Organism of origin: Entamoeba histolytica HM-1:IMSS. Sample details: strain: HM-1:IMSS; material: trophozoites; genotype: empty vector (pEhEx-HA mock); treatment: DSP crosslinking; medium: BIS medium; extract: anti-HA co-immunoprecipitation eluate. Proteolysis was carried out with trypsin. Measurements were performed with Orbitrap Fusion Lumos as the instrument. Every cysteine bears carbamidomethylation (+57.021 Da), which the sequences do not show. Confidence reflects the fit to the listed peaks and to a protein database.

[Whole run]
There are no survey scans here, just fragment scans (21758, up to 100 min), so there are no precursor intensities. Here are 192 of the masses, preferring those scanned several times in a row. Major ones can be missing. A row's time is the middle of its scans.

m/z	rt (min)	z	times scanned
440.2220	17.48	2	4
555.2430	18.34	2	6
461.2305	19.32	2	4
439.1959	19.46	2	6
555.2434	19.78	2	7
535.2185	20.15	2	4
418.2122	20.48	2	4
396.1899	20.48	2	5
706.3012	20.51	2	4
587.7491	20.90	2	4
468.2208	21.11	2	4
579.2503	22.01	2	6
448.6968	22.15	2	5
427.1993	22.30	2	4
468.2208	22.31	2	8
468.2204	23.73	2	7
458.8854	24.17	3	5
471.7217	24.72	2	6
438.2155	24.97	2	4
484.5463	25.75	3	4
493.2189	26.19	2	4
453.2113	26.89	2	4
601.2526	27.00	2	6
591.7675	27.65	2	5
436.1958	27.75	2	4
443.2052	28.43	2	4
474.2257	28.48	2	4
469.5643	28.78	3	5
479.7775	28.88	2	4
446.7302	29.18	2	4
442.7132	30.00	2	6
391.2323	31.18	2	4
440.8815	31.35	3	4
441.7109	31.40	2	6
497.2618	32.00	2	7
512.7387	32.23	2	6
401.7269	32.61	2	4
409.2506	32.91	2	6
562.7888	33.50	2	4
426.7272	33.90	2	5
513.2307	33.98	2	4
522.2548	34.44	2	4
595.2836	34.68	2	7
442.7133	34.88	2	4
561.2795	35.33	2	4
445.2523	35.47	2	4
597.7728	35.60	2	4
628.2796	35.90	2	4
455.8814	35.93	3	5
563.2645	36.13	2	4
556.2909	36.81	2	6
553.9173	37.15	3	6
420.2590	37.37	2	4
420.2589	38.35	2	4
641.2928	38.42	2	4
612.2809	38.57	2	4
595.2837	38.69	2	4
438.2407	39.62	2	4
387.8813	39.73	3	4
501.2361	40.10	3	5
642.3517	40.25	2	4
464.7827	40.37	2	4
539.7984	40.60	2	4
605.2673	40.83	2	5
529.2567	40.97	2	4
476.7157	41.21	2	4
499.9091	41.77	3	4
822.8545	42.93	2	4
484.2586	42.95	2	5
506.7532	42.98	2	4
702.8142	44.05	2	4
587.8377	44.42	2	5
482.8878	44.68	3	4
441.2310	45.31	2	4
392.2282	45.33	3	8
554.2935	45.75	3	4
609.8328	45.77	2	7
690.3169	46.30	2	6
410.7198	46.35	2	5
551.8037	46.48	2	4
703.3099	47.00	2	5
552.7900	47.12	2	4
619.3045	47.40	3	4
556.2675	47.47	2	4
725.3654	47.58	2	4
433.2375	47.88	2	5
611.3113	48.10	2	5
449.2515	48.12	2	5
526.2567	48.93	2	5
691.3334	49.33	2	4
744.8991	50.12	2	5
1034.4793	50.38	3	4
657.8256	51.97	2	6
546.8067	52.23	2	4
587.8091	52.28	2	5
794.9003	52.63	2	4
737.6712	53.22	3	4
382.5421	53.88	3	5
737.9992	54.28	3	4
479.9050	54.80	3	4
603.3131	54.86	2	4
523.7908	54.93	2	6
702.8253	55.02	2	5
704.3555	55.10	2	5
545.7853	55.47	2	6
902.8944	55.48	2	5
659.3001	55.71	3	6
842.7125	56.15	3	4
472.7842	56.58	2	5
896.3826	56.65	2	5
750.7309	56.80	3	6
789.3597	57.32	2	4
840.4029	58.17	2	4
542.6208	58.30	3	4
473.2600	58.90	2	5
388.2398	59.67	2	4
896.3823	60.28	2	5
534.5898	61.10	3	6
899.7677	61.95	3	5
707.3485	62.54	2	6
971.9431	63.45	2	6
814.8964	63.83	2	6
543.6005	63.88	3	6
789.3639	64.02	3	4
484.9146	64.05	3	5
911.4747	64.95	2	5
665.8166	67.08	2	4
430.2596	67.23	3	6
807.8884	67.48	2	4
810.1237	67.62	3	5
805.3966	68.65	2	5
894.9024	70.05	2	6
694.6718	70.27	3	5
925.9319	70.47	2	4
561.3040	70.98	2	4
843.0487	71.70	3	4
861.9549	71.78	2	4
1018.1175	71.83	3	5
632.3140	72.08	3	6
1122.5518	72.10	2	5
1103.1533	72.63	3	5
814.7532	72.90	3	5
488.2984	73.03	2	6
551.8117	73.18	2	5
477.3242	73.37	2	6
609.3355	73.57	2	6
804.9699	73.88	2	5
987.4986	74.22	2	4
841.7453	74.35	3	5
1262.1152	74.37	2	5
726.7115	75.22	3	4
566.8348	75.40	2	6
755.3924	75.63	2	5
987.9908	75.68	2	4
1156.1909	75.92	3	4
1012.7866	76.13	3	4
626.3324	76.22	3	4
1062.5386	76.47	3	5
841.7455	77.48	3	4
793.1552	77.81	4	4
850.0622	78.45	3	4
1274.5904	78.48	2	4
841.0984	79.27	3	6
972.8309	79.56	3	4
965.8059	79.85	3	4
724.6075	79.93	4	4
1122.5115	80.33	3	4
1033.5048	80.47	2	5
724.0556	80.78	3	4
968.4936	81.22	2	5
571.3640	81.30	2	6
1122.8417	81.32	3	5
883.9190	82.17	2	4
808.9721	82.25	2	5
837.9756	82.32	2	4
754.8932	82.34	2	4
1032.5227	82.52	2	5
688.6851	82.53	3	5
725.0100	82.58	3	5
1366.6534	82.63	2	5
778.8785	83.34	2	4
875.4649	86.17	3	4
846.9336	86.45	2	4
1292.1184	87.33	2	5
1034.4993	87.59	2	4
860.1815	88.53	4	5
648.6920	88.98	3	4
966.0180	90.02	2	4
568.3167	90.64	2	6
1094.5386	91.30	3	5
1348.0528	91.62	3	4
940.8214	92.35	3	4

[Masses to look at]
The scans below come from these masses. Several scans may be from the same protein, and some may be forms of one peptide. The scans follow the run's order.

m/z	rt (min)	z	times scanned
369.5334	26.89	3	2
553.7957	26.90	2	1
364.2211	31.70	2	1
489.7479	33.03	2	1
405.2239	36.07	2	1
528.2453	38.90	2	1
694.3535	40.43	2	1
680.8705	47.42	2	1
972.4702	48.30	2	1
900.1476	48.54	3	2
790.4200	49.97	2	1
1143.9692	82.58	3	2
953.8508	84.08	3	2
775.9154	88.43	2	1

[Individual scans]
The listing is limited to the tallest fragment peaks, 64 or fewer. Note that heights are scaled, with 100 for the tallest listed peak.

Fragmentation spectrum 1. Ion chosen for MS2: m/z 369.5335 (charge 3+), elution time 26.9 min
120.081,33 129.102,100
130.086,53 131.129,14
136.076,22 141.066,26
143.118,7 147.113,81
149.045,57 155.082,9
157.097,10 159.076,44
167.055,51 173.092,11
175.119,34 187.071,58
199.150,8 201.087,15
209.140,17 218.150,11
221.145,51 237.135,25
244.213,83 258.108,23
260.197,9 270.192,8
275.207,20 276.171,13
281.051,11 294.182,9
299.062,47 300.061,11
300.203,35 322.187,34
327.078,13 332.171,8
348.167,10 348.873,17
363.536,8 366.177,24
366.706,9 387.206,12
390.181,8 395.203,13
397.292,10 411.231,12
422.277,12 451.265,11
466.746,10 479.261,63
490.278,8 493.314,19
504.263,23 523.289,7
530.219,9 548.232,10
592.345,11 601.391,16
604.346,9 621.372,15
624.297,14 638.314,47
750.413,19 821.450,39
Identified fragments: 147.113 y1, 275.207 y2, 422.277 y3, 493.314 y4, 621.372 y5, 750.413 y6, 821.450 y7, 411.231 y7^2, 504.263 y9^2, 157.097 b2, 130.086 y1-NH3, 604.346 y5-NH3, 366.706 y6-H2O^2, 466.746 y8-H2O^2, 129.102 a2, 258.108 int GEA, 120.081 imm(F)
Assignment: VGEAEQAFKK, 99%
From: WD domain containing protein (EHI_103410, A0A8U0WQ03)

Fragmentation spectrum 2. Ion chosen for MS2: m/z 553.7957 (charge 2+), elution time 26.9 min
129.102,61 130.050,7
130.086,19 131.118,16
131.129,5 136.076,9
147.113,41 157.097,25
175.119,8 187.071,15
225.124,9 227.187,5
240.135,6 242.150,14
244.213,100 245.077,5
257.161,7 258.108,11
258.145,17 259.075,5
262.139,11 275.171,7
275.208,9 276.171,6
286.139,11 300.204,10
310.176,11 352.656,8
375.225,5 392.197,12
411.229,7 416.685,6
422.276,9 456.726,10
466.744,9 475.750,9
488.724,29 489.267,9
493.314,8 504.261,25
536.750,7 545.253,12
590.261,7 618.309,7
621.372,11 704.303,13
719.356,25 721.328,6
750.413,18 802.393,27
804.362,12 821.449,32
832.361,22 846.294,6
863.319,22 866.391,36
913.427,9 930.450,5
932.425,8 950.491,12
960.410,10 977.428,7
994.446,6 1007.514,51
Same neutral mass as scan 1, at another charge and at about the same time. Recurring here: that scan's y2, y3, y4, y5, y6, y7, y7^2 and y9^2.
Identified fragments: 147.113 y1, 275.208 y2, 422.276 y3, 493.314 y4, 621.372 y5, 750.413 y6, 821.449 y7, 411.229 y7^2, 950.491 y8, 475.750 y8^2, 1007.514 y9, 504.261 y9^2, 157.097 b2, 286.139 b3, 130.086 y1-NH3, 466.744 y8-H2O^2, 129.102 a2, 258.145 a3, 258.108 int GEA
Assignment: VGEAEQAFKK, 99%
From: WD domain containing protein (EHI_103410, A0A8U0WQ03)
Further peaks fit a co-eluting peptide: IQM[Oxidation]TENLDK (2+, m/z 554.27): 242.150 b2, 262.139 y2, 375.225 y3, 489.267 y4, 618.309 y5, 719.356 y6, 866.391 y7, 994.446 y8

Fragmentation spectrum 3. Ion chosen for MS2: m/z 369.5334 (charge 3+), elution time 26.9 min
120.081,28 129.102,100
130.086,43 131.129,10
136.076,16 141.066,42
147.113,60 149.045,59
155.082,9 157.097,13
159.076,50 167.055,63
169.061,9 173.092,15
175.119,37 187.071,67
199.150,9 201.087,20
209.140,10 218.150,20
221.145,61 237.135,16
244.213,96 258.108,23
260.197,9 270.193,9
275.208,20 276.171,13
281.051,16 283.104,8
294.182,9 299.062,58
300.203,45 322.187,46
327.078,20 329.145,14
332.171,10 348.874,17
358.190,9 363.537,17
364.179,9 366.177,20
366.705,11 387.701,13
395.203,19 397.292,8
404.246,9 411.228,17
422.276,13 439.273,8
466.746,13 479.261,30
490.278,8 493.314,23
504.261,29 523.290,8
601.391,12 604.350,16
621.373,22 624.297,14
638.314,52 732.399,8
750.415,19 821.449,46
The same precursor as scan 1 and at about the same time. The peaks in common include that scan's y2, y3, y4, y5, y6, y7, y7^2 and y9^2.
Identified fragments: 147.113 y1, 275.208 y2, 422.276 y3, 493.314 y4, 621.373 y5, 750.415 y6, 821.449 y7, 411.228 y7^2, 504.261 y9^2, 157.097 b2, 130.086 y1-NH3, 604.350 y5-NH3, 732.399 y6-H2O, 366.705 y6-H2O^2, 466.746 y8-H2O^2, 129.102 a2, 258.108 int GEA, 329.145 int AEQ, 120.081 imm(F)
Assignment: VGEAEQAFKK, 99%
From: WD domain containing protein (EHI_103410, A0A8U0WQ03)

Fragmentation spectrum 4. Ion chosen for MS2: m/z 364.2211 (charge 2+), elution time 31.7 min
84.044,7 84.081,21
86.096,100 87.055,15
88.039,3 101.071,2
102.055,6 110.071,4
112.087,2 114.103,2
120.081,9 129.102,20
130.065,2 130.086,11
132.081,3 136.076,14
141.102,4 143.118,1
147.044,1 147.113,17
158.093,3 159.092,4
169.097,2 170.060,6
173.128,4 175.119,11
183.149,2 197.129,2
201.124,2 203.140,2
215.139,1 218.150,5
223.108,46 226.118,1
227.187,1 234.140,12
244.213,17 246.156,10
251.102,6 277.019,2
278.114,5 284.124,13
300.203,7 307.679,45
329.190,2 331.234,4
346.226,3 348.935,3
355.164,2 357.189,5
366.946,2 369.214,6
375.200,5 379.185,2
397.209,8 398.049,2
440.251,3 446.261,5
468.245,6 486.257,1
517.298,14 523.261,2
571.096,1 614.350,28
Identified fragments: 147.113 y1, 218.150 y2, 331.234 y3, 446.261 y4, 517.298 y5, 614.350 y6, 307.679 y6^2, 397.209 b4, 129.102 y1-H2O, 130.086 y1-NH3, 201.124 y2-NH3, 183.149 a2, 369.214 a4, 141.102 int PA-CO, 169.097 int PA, 284.124 int PAD, 468.245 int PADIA, 84.081 imm(K-NH3), 86.096 imm(L/I), 88.039 imm(D)
Assignment: IPADIAK, 99%
From: WD domain containing protein (EHI_103410, A0A8U0WQ03)

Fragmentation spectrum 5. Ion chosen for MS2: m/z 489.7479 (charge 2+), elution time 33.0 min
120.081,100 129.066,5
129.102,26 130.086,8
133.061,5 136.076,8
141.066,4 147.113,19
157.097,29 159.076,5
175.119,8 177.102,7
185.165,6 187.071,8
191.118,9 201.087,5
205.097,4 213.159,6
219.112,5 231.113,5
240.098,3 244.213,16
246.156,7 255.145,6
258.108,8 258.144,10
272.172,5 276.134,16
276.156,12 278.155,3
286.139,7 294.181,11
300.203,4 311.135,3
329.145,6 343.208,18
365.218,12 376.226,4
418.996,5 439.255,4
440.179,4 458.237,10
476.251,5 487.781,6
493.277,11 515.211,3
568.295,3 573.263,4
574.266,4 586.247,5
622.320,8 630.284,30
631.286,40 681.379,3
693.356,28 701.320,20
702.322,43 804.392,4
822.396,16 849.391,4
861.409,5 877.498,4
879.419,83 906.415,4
Relative to scan 2, the neutral mass is about 128.10 Da lighter. Shared peaks include scan 2's b2, b3 and y1. Moved by the same mass: that scan's y3 to 294.181 (y2 here), y4 to 365.218 (y3 here), y5 to 493.277 (y4 here), y6 to 622.320 (y5 here), y7 to 693.356 (y6 here).
Identified fragments: 147.113 y1, 294.181 y2, 365.218 y3, 493.277 y4, 622.320 y5, 693.356 y6, 822.396 y7, 879.419 y8, 157.097 b2, 286.139 b3, 130.086 y1-NH3, 476.251 y4-NH3, 804.392 y7-H2O, 861.409 y8-H2O, 129.102 a2, 258.144 a3, 159.076 int GE-CO, 187.071 int GE, 191.118 int AF-CO, 201.087 int EA, 219.112 int AF, 240.098 int EQ-H2O, 258.108 int EQ, 311.135 int AEQ-H2O, 329.145 int AEQ, 120.081 imm(F)
Assignment: VGEAEQAFK, 99%
From: WD domain containing protein (EHI_103410, A0A8U0WQ03)

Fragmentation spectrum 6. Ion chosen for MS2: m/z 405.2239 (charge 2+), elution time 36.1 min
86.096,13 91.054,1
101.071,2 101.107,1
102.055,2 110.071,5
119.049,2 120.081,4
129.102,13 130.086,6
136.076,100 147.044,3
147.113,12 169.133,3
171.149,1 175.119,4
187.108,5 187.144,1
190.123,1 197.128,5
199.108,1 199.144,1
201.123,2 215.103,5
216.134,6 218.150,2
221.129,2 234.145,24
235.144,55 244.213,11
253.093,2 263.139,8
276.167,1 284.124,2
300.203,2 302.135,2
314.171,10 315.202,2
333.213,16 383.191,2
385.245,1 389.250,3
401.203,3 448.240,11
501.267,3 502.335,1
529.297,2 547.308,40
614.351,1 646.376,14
Identified fragments: 147.113 y1, 234.145 y2, 333.213 y3, 448.240 y4, 547.308 y5, 646.376 y6, 263.139 b2, 129.102 y1-H2O, 130.086 y1-NH3, 216.134 y2-H2O, 315.202 y3-H2O, 529.297 y5-H2O, 235.144 a2, 171.149 int VV-CO, 187.108 int VS, 199.144 int VV, 215.103 int VD, 284.124 int DVS-H2O, 302.135 int DVS, 314.171 int VVD, 401.203 int VDVS, 101.107 imm(K), 136.076 imm(Y)
Assignment: YVVDVSK, 99%
From: WD domain containing protein (EHI_103410, A0A8U0WQ03)

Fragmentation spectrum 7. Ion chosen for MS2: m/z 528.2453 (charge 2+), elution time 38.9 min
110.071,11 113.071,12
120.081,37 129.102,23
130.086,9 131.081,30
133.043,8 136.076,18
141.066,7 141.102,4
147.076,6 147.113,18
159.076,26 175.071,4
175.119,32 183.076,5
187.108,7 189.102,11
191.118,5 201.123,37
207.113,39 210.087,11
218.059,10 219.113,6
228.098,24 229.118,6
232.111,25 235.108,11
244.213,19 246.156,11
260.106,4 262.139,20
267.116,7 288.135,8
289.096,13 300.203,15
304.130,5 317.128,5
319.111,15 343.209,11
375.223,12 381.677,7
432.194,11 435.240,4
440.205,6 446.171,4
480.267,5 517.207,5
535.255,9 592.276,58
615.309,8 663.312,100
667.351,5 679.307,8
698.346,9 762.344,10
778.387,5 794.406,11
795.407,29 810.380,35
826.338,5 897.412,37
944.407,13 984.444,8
Identified fragments: 147.113 y1, 262.139 y2, 375.223 y3, 535.255 y4, 592.276 y5, 663.312 y6, 810.380 y7, 897.412 y8, 984.444 y9, 159.076 b2, 129.102 y1-H2O, 130.086 y1-NH3, 440.205 y8-H2O^2, 141.066 b2-H2O, 228.098 b3-H2O, 131.081 a2, 147.076 int SS-CO, 175.071 int SS, 191.118 int FA-CO, 201.123 int ID-CO, 207.113 int SF-CO, 218.059 int GC, 219.113 int FA, 229.118 int ID, 235.108 int SF, 289.096 int AGC, 446.171 int GCID, 120.081 imm(F), 133.043 imm(C(cam))
Assignment: ASSFAGCIDK, 99%
From: WD domain containing protein (EHI_103410, A0A8U0WQ03)

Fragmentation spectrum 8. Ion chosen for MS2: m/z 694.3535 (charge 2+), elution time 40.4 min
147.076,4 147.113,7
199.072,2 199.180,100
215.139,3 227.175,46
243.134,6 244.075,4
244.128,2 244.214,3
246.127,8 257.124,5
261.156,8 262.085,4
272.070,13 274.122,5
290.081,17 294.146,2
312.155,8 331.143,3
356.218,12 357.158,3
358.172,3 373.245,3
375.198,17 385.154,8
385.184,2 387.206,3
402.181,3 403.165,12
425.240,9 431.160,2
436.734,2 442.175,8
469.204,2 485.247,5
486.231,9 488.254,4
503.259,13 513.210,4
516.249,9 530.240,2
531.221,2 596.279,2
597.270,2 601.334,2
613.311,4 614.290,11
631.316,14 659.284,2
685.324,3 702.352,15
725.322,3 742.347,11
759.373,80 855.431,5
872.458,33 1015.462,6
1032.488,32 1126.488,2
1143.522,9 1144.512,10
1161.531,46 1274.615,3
Identified fragments: 147.113 y1, 261.156 y2, 375.198 y3, 503.259 y4, 631.316 y5, 702.352 y6, 759.373 y7, 872.458 y8, 436.734 y8^2, 1032.488 y9, 1161.531 y10, 1274.615 y11, 227.175 b2, 356.218 b3, 516.249 b4, 244.128 y2-NH3, 358.172 y3-NH3, 485.247 y4-H2O, 486.231 y4-NH3, 614.290 y5-NH3, 685.324 y6-NH3, 742.347 y7-NH3, 855.431 y8-NH3, 1015.462 y9-NH3, 1143.522 y10-H2O, 1144.512 y10-NH3, 199.180 a2, 488.254 a4, 215.139 int IE-CO, 243.134 int IE, 246.127 int CL-CO, 257.124 int QQ, 262.085 int EC-CO, 272.070 int EC-H2O, 274.122 int CL, 290.081 int EC, 331.143 int CLG, 385.154 int IEC-H2O, 385.184 int GAQQ, 402.181 int CLGA, 403.165 int IEC
Assignment: LIECLGAQQNNK, 99%
From: WD domain containing protein (EHI_103410, A0A8U0WQ03)

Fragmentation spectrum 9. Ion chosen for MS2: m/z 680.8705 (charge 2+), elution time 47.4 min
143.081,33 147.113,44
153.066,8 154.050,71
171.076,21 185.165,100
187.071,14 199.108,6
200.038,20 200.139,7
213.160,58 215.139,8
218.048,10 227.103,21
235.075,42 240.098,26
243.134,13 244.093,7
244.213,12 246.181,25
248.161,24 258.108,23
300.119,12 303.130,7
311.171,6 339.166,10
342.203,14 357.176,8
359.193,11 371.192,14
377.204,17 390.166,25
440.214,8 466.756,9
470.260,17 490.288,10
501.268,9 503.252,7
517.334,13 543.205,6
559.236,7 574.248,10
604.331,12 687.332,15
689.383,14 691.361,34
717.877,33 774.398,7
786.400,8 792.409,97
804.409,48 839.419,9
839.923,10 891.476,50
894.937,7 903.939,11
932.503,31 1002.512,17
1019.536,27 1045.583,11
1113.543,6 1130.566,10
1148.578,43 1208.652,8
Identified fragments: 147.113 y1, 248.161 y2, 377.204 y3, 490.288 y4, 604.331 y5, 691.361 y6, 792.409 y7, 891.476 y8, 1019.536 y9, 1148.578 y10, 213.160 b2, 342.203 b3, 470.260 b4, 359.193 y3-H2O, 774.398 y7-H2O, 1002.512 y9-NH3, 501.268 y9-H2O^2, 1130.566 y10-H2O, 185.165 a2, 215.139 int LE-CO, 240.098 int EQ-H2O, 243.134 int LE, 258.108 int EQ, 303.130 int TSN, 339.166 int EQV-H2O, 357.176 int EQV, 371.192 int LEQ
Assignment: VLEQVTSNIETK, 99%
From: WD domain containing protein (EHI_103410, A0A8U0WQ03)

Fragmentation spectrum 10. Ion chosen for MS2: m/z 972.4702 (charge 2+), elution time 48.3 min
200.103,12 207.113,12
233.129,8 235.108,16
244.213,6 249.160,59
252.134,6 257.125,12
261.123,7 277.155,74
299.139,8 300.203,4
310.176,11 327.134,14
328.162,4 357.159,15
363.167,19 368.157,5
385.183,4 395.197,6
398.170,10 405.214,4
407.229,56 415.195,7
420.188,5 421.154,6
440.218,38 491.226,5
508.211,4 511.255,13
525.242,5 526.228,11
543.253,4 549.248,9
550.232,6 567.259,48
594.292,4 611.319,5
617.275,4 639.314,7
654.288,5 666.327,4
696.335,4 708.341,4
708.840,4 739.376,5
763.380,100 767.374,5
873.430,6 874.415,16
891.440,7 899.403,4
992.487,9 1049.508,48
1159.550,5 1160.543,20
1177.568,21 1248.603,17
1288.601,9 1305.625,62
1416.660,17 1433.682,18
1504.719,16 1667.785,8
Identified fragments: 310.176 y2, 407.229 y3, 567.259 y4, 666.327 y5, 763.380 y6, 891.440 y7, 992.487 y8, 1049.508 y9, 1177.568 y10, 1248.603 y11, 1305.625 y12, 1433.682 y13, 1504.719 y14, 1667.785 y15, 277.155 b2, 440.218 b3, 511.255 b4, 639.314 b5, 696.335 b6, 767.374 b7, 549.248 y4-H2O, 550.232 y4-NH3, 874.415 y7-NH3, 1159.550 y10-H2O, 1160.543 y10-NH3, 1288.601 y12-NH3, 1416.660 y13-NH3, 708.341 y13-H2O^2, 249.160 a2, 611.319 a5, 739.376 a7, 200.103 int AQ, 207.113 int YA-CO, 233.129 int PY-CO, 235.108 int YA, 257.125 int AQG, 261.123 int PY, 299.139 int YY-CO, 327.134 int YY, 328.162 int AQGA, 357.159 int PVC, 363.167 int YAQ, 385.183 int QGAQ, 398.170 int YYA, 415.195 int QGTQ, 420.188 int YAQG, 421.154 int CPY, 526.228 int YYAQ, 617.275 int PVCPY, 708.840 y13-H2O^2 isotope
Assignment: IYYAQGAQGTQPVCPYK, 99%
From: WD domain containing protein (EHI_103410, A0A8U0WQ03)

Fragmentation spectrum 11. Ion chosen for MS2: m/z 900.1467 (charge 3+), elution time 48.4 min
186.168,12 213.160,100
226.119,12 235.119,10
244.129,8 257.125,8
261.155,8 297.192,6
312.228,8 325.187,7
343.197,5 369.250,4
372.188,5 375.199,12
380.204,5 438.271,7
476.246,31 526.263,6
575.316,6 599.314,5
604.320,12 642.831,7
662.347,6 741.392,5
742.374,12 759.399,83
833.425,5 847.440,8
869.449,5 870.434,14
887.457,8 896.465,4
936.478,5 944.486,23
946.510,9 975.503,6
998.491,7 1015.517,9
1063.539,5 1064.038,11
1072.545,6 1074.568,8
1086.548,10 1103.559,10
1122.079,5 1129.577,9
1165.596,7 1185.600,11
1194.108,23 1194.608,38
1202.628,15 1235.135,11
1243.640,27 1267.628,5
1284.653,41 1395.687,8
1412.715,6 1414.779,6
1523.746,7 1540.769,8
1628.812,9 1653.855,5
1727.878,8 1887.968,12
Identified fragments: 261.155 y2, 375.199 y3, 476.246 y4, 575.316 y5, 662.347 y6, 759.399 y7, 380.204 y7^2, 887.457 y8, 1015.517 y9, 1086.548 y10, 1284.653 y12, 642.831 y12^2, 1412.715 y13, 1540.769 y14, 1653.855 y15, 1887.968 y17, 944.486 y17^2, 1072.545 y19^2, 1122.079 y20^2, 1165.596 y21^2, 1194.108 y22^2, 1243.640 y23^2, 213.160 b2, 312.228 b3, 369.250 b4, 1414.779 b13, 244.129 y2-NH3, 741.392 y7-H2O, 742.374 y7-NH3, 869.449 y8-H2O, 870.434 y8-NH3, 998.491 y9-NH3, 1267.628 y12-NH3, 1395.687 y13-NH3, 1523.746 y14-NH3, 1063.539 y19-H2O^2, 1064.038 y19-NH3^2, 1185.600 y22-NH3^2, 1235.135 y23-NH3^2, 438.271 b5-H2O, 226.119 int QP, 235.119 int PH, 257.125 int QQ, 343.197 int VGSV, 372.188 int GSVQ, 526.263 int PTAQQ, 604.320 int PHIQQ, 1194.608 y22^2 isotope
Assignment: VIVGSVQQPHIQQPTAQQPSVTNNK, 99%
From: WD domain containing protein (EHI_103410, A0A8U0WQ03)

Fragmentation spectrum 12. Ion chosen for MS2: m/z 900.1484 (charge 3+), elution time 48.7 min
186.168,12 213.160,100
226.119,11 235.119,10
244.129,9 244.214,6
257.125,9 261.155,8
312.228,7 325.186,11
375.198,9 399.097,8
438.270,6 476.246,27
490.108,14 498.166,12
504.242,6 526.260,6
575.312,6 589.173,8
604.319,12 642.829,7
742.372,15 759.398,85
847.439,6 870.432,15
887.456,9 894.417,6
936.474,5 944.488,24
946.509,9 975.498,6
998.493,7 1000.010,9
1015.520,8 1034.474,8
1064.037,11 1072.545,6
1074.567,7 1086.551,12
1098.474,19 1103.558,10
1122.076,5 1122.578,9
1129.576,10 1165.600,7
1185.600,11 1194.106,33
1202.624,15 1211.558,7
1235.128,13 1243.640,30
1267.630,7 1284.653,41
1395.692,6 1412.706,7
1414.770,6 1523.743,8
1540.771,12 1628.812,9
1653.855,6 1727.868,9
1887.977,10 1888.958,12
Same precursor as scan 11 and at about the same time. Shared peaks include that scan's y15, y17, y17^2, y19^2, y20^2, y21^2, y22^2 and y23^2.
Identified fragments: 261.155 y2, 375.198 y3, 476.246 y4, 575.312 y5, 759.398 y7, 887.456 y8, 1015.520 y9, 1086.551 y10, 1284.653 y12, 642.829 y12^2, 1412.706 y13, 1540.771 y14, 1653.855 y15, 1887.977 y17, 944.488 y17^2, 1072.545 y19^2, 1122.076 y20^2, 1165.600 y21^2, 1194.106 y22^2, 1243.640 y23^2, 213.160 b2, 312.228 b3, 1414.770 b13, 244.129 y2-NH3, 742.372 y7-NH3, 870.432 y8-NH3, 998.493 y9-NH3, 1267.630 y12-NH3, 1395.692 y13-NH3, 1523.743 y14-NH3, 1000.010 y18-NH3^2, 1064.037 y19-NH3^2, 1185.600 y22-NH3^2, 1235.128 y23-NH3^2, 438.270 b5-H2O, 226.119 int QP, 235.119 int PH, 257.125 int QQ, 526.260 int PTAQQ, 604.319 int PHIQQ, 1122.578 y20^2 isotope
Assignment: VIVGSVQQPHIQQPTAQQPSVTNNK, 99%
From: WD domain containing protein (EHI_103410, A0A8U0WQ03)

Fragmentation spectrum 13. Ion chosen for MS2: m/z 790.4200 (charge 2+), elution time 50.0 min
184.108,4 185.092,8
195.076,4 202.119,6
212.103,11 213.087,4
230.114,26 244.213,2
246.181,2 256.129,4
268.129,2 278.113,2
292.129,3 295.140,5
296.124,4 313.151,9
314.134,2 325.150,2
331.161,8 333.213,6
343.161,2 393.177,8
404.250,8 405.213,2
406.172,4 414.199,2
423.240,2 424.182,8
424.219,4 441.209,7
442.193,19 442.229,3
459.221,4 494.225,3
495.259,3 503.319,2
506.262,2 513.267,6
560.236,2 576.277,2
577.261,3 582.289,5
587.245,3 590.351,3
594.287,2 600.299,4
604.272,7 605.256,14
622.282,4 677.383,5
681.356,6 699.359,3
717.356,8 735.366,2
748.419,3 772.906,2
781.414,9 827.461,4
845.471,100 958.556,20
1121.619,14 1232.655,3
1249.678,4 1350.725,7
Identified fragments: 246.181 y2, 333.213 y3, 404.250 y4, 503.319 y5, 590.351 y6, 677.383 y7, 748.419 y8, 845.471 y9, 423.240 y9^2, 958.556 y10, 1121.619 y11, 1249.678 y12, 1350.725 y13, 230.114 b2, 331.161 b3, 459.221 b4, 622.282 b5, 735.366 b6, 827.461 y9-H2O, 1232.655 y12-NH3, 212.103 b2-H2O, 213.087 b2-NH3, 313.151 b3-H2O, 314.134 b3-NH3, 441.209 b4-H2O, 442.193 b4-NH3, 604.272 b5-H2O, 605.256 b5-NH3, 717.356 b6-H2O, 202.119 a2, 594.287 a5, 781.414 prec-H2O^2, 256.129 int PAS, 292.129 int QY, 343.161 int PASS, 393.177 int TQY, 405.213 int QYI, 442.229 int PASSV, 494.225 int TTQY, 506.262 int TQYI, 513.267 int PASSVA
Assignment: QTTQYIPASSVASVK, 99%
From: WD domain containing protein (EHI_103410, A0A8U0WQ03)

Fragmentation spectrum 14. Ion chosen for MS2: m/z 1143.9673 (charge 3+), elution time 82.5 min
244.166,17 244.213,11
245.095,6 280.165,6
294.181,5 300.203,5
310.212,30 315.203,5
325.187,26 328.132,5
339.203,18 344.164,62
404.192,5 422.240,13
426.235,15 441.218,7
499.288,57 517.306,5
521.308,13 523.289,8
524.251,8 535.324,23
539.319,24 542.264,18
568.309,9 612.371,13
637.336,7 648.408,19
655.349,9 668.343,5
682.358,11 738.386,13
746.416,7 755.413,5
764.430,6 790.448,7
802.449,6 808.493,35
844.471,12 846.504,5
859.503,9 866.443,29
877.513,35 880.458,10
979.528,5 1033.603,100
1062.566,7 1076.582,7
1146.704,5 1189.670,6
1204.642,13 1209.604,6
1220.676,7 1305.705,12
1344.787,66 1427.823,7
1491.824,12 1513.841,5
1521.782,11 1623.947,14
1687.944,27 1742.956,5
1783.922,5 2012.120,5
Identified fragments: 244.166 y2, 315.203 y3, 499.288 y5, 612.371 y6, 808.493 y8, 1033.603 y10, 517.306 y10^2, 1344.787 y13, 1491.824 y14, 746.416 y14^2, 1687.944 y16, 844.471 y16^2, 2012.120 y19, 426.235 b4, 539.319 b5, 764.430 b7, 877.513 b8, 1220.676 b11, 1742.956 b16, 1427.823 y14-CH4SO, 1623.947 y16-CH4SO, 521.308 b5-H2O, 859.503 b8-H2O, 245.095 int M[Oxidation]P, 310.212 int PVL, 325.187 int QPV, 339.203 int LPQ, 344.164 int PVM[Oxidation], 422.240 int PVQP, 441.218 int PVM[Oxidation]P, 523.289 int PTPVQ, 535.324 int PVLPQ, 542.264 int PVM[Oxidation]PT, 648.408 int PVLPQI, 655.349 int PVM[Oxidation]PTI, 668.343 int PVQPVM[Oxidation], 682.358 int PQIPVM[Oxidation]
Assignment: TQPVLPQIPVM[Oxidation]PTPVQPVM[Oxidation]PTIPQPVLPSAPK, 99%
From: WD domain containing protein (EHI_103410, A0A8U0WQ03)

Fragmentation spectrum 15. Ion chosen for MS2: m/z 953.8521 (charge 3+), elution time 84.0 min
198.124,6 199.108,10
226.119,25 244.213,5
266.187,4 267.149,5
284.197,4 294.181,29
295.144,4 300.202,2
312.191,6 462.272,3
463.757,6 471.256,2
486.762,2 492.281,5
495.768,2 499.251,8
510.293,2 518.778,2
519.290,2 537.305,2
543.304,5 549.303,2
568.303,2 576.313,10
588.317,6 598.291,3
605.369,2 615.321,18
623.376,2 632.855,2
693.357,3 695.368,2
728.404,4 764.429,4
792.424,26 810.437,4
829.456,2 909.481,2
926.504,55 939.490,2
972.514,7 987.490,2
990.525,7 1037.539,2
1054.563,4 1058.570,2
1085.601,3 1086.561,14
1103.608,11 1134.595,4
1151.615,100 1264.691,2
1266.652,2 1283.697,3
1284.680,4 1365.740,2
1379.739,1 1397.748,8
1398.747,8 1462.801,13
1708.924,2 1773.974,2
Identified fragments: 615.321 y5, 728.404 y6, 829.456 y7, 926.504 y8, 463.757 y8^2, 1054.563 y9, 1151.615 y10, 576.313 y10^2, 1264.691 y11, 632.855 y11^2, 1365.740 y12, 1462.801 y13, 1773.974 y16, 295.144 b2, 588.317 b5, 987.490 b10, 1086.561 b11, 1397.748 b14, 1708.924 b17, 598.291 y5-NH3, 909.481 y8-NH3, 1037.539 y9-NH3, 518.778 y9-H2O^2, 1134.595 y10-NH3, 1266.652 b13-H2O, 1379.739 b14-H2O, 267.149 a2, 1058.570 a11, 198.124 int PQ-CO, 199.108 int PT, 226.119 int PQ, 294.181 int PPV, 312.191 int PTL, 462.272 int PPVPA, 499.251 int PASSGV, 510.293 int PTLPT, 537.305 int PTIPQ, 549.303 int PPVPAS, 623.376 int PTLPTI, 1398.747 b14 isotope
Assignment: FFPPVPASSGVPTLPTIPQPTLPNQTR, 99%
From: WD domain containing protein (EHI_103410, A0A8U0WQ03)

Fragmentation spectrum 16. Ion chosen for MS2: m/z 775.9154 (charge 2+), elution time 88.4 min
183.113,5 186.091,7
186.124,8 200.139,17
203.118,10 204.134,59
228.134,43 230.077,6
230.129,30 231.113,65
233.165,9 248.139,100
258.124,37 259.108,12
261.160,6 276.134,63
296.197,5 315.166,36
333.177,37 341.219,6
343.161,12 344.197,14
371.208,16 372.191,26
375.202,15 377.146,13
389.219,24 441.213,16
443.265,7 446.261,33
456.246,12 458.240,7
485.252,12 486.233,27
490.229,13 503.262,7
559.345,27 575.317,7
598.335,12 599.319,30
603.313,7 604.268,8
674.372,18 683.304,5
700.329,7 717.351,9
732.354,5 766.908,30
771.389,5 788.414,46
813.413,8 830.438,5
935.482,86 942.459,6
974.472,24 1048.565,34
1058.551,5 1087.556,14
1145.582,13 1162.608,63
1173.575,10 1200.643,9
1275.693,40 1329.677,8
Identified fragments: 204.134 y2, 333.177 y3, 446.261 y4, 559.345 y5, 674.372 y6, 788.414 y7, 935.482 y8, 1048.565 y9, 1162.608 y10, 1275.693 y11, 276.134 b2, 389.219 b3, 503.262 b4, 186.124 y2-H2O, 315.166 y3-H2O, 771.389 y7-NH3, 1145.582 y10-NH3, 258.124 b2-H2O, 259.108 b2-NH3, 371.208 b3-H2O, 372.191 b3-NH3, 485.252 b4-H2O, 486.233 b4-NH3, 598.335 b5-H2O, 599.319 b5-NH3, 974.472 b8-H2O, 1087.556 b9-H2O, 1200.643 b10-H2O, 1329.677 b11-H2O, 248.139 a2, 766.908 prec-H2O^2, 200.139 int IN-CO, 228.134 int IN, 230.077 int ND, 233.165 int FI-CO, 261.160 int FI, 341.219 int INL, 343.161 int NDL, 375.202 int FIN, 377.146 int FND, 456.246 int NDLL, 490.229 int LFND
Assignment: QFINLFNDLLEGK, 99%
From: WD domain containing protein (EHI_103410, A0A8U0WQ03)

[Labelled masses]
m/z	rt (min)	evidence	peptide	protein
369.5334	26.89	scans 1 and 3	VGEAEQAFKK	WD domain containing protein (A0A8U0WQ03)
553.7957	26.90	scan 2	VGEAEQAFKK	WD domain containing protein (A0A8U0WQ03)
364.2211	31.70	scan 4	IPADIAK	WD domain containing protein (A0A8U0WQ03)
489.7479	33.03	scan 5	VGEAEQAFK	WD domain containing protein (A0A8U0WQ03)
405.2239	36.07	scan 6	YVVDVSK	WD domain containing protein (A0A8U0WQ03)
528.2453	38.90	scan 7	ASSFAGCIDK	WD domain containing protein (A0A8U0WQ03)
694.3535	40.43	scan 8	LIECLGAQQNNK	WD domain containing protein (A0A8U0WQ03)
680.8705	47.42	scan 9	VLEQVTSNIETK	WD domain containing protein (A0A8U0WQ03)
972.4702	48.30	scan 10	IYYAQGAQGTQPVCPYK	WD domain containing protein (A0A8U0WQ03)
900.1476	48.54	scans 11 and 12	VIVGSVQQPHIQQPTAQQPSVTNNK	WD domain containing protein (A0A8U0WQ03)
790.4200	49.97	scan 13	QTTQYIPASSVASVK	WD domain containing protein (A0A8U0WQ03)
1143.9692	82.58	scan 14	TQPVLPQIPVM[Oxidation]PTPVQPVM[Oxidation]PTIPQPVLPSAPK	WD domain containing protein (A0A8U0WQ03)
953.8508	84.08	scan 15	FFPPVPASSGVPTLPTIPQPTLPNQTR	WD domain containing protein (A0A8U0WQ03)
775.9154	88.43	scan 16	QFINLFNDLLEGK	WD domain containing protein (A0A8U0WQ03)

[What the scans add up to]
- Scans 1, 2, 3, 4, 5, 6, 7, 8, 9, 10, 11, 12, 13, 14, 15 and 16: 13 peptides of WD domain containing protein (EHI_103410, A0A8U0WQ03). These scans cover residues 680-691, 699-715, 717-800, 901-912, 929-968 and 974-995 of its 998 residues.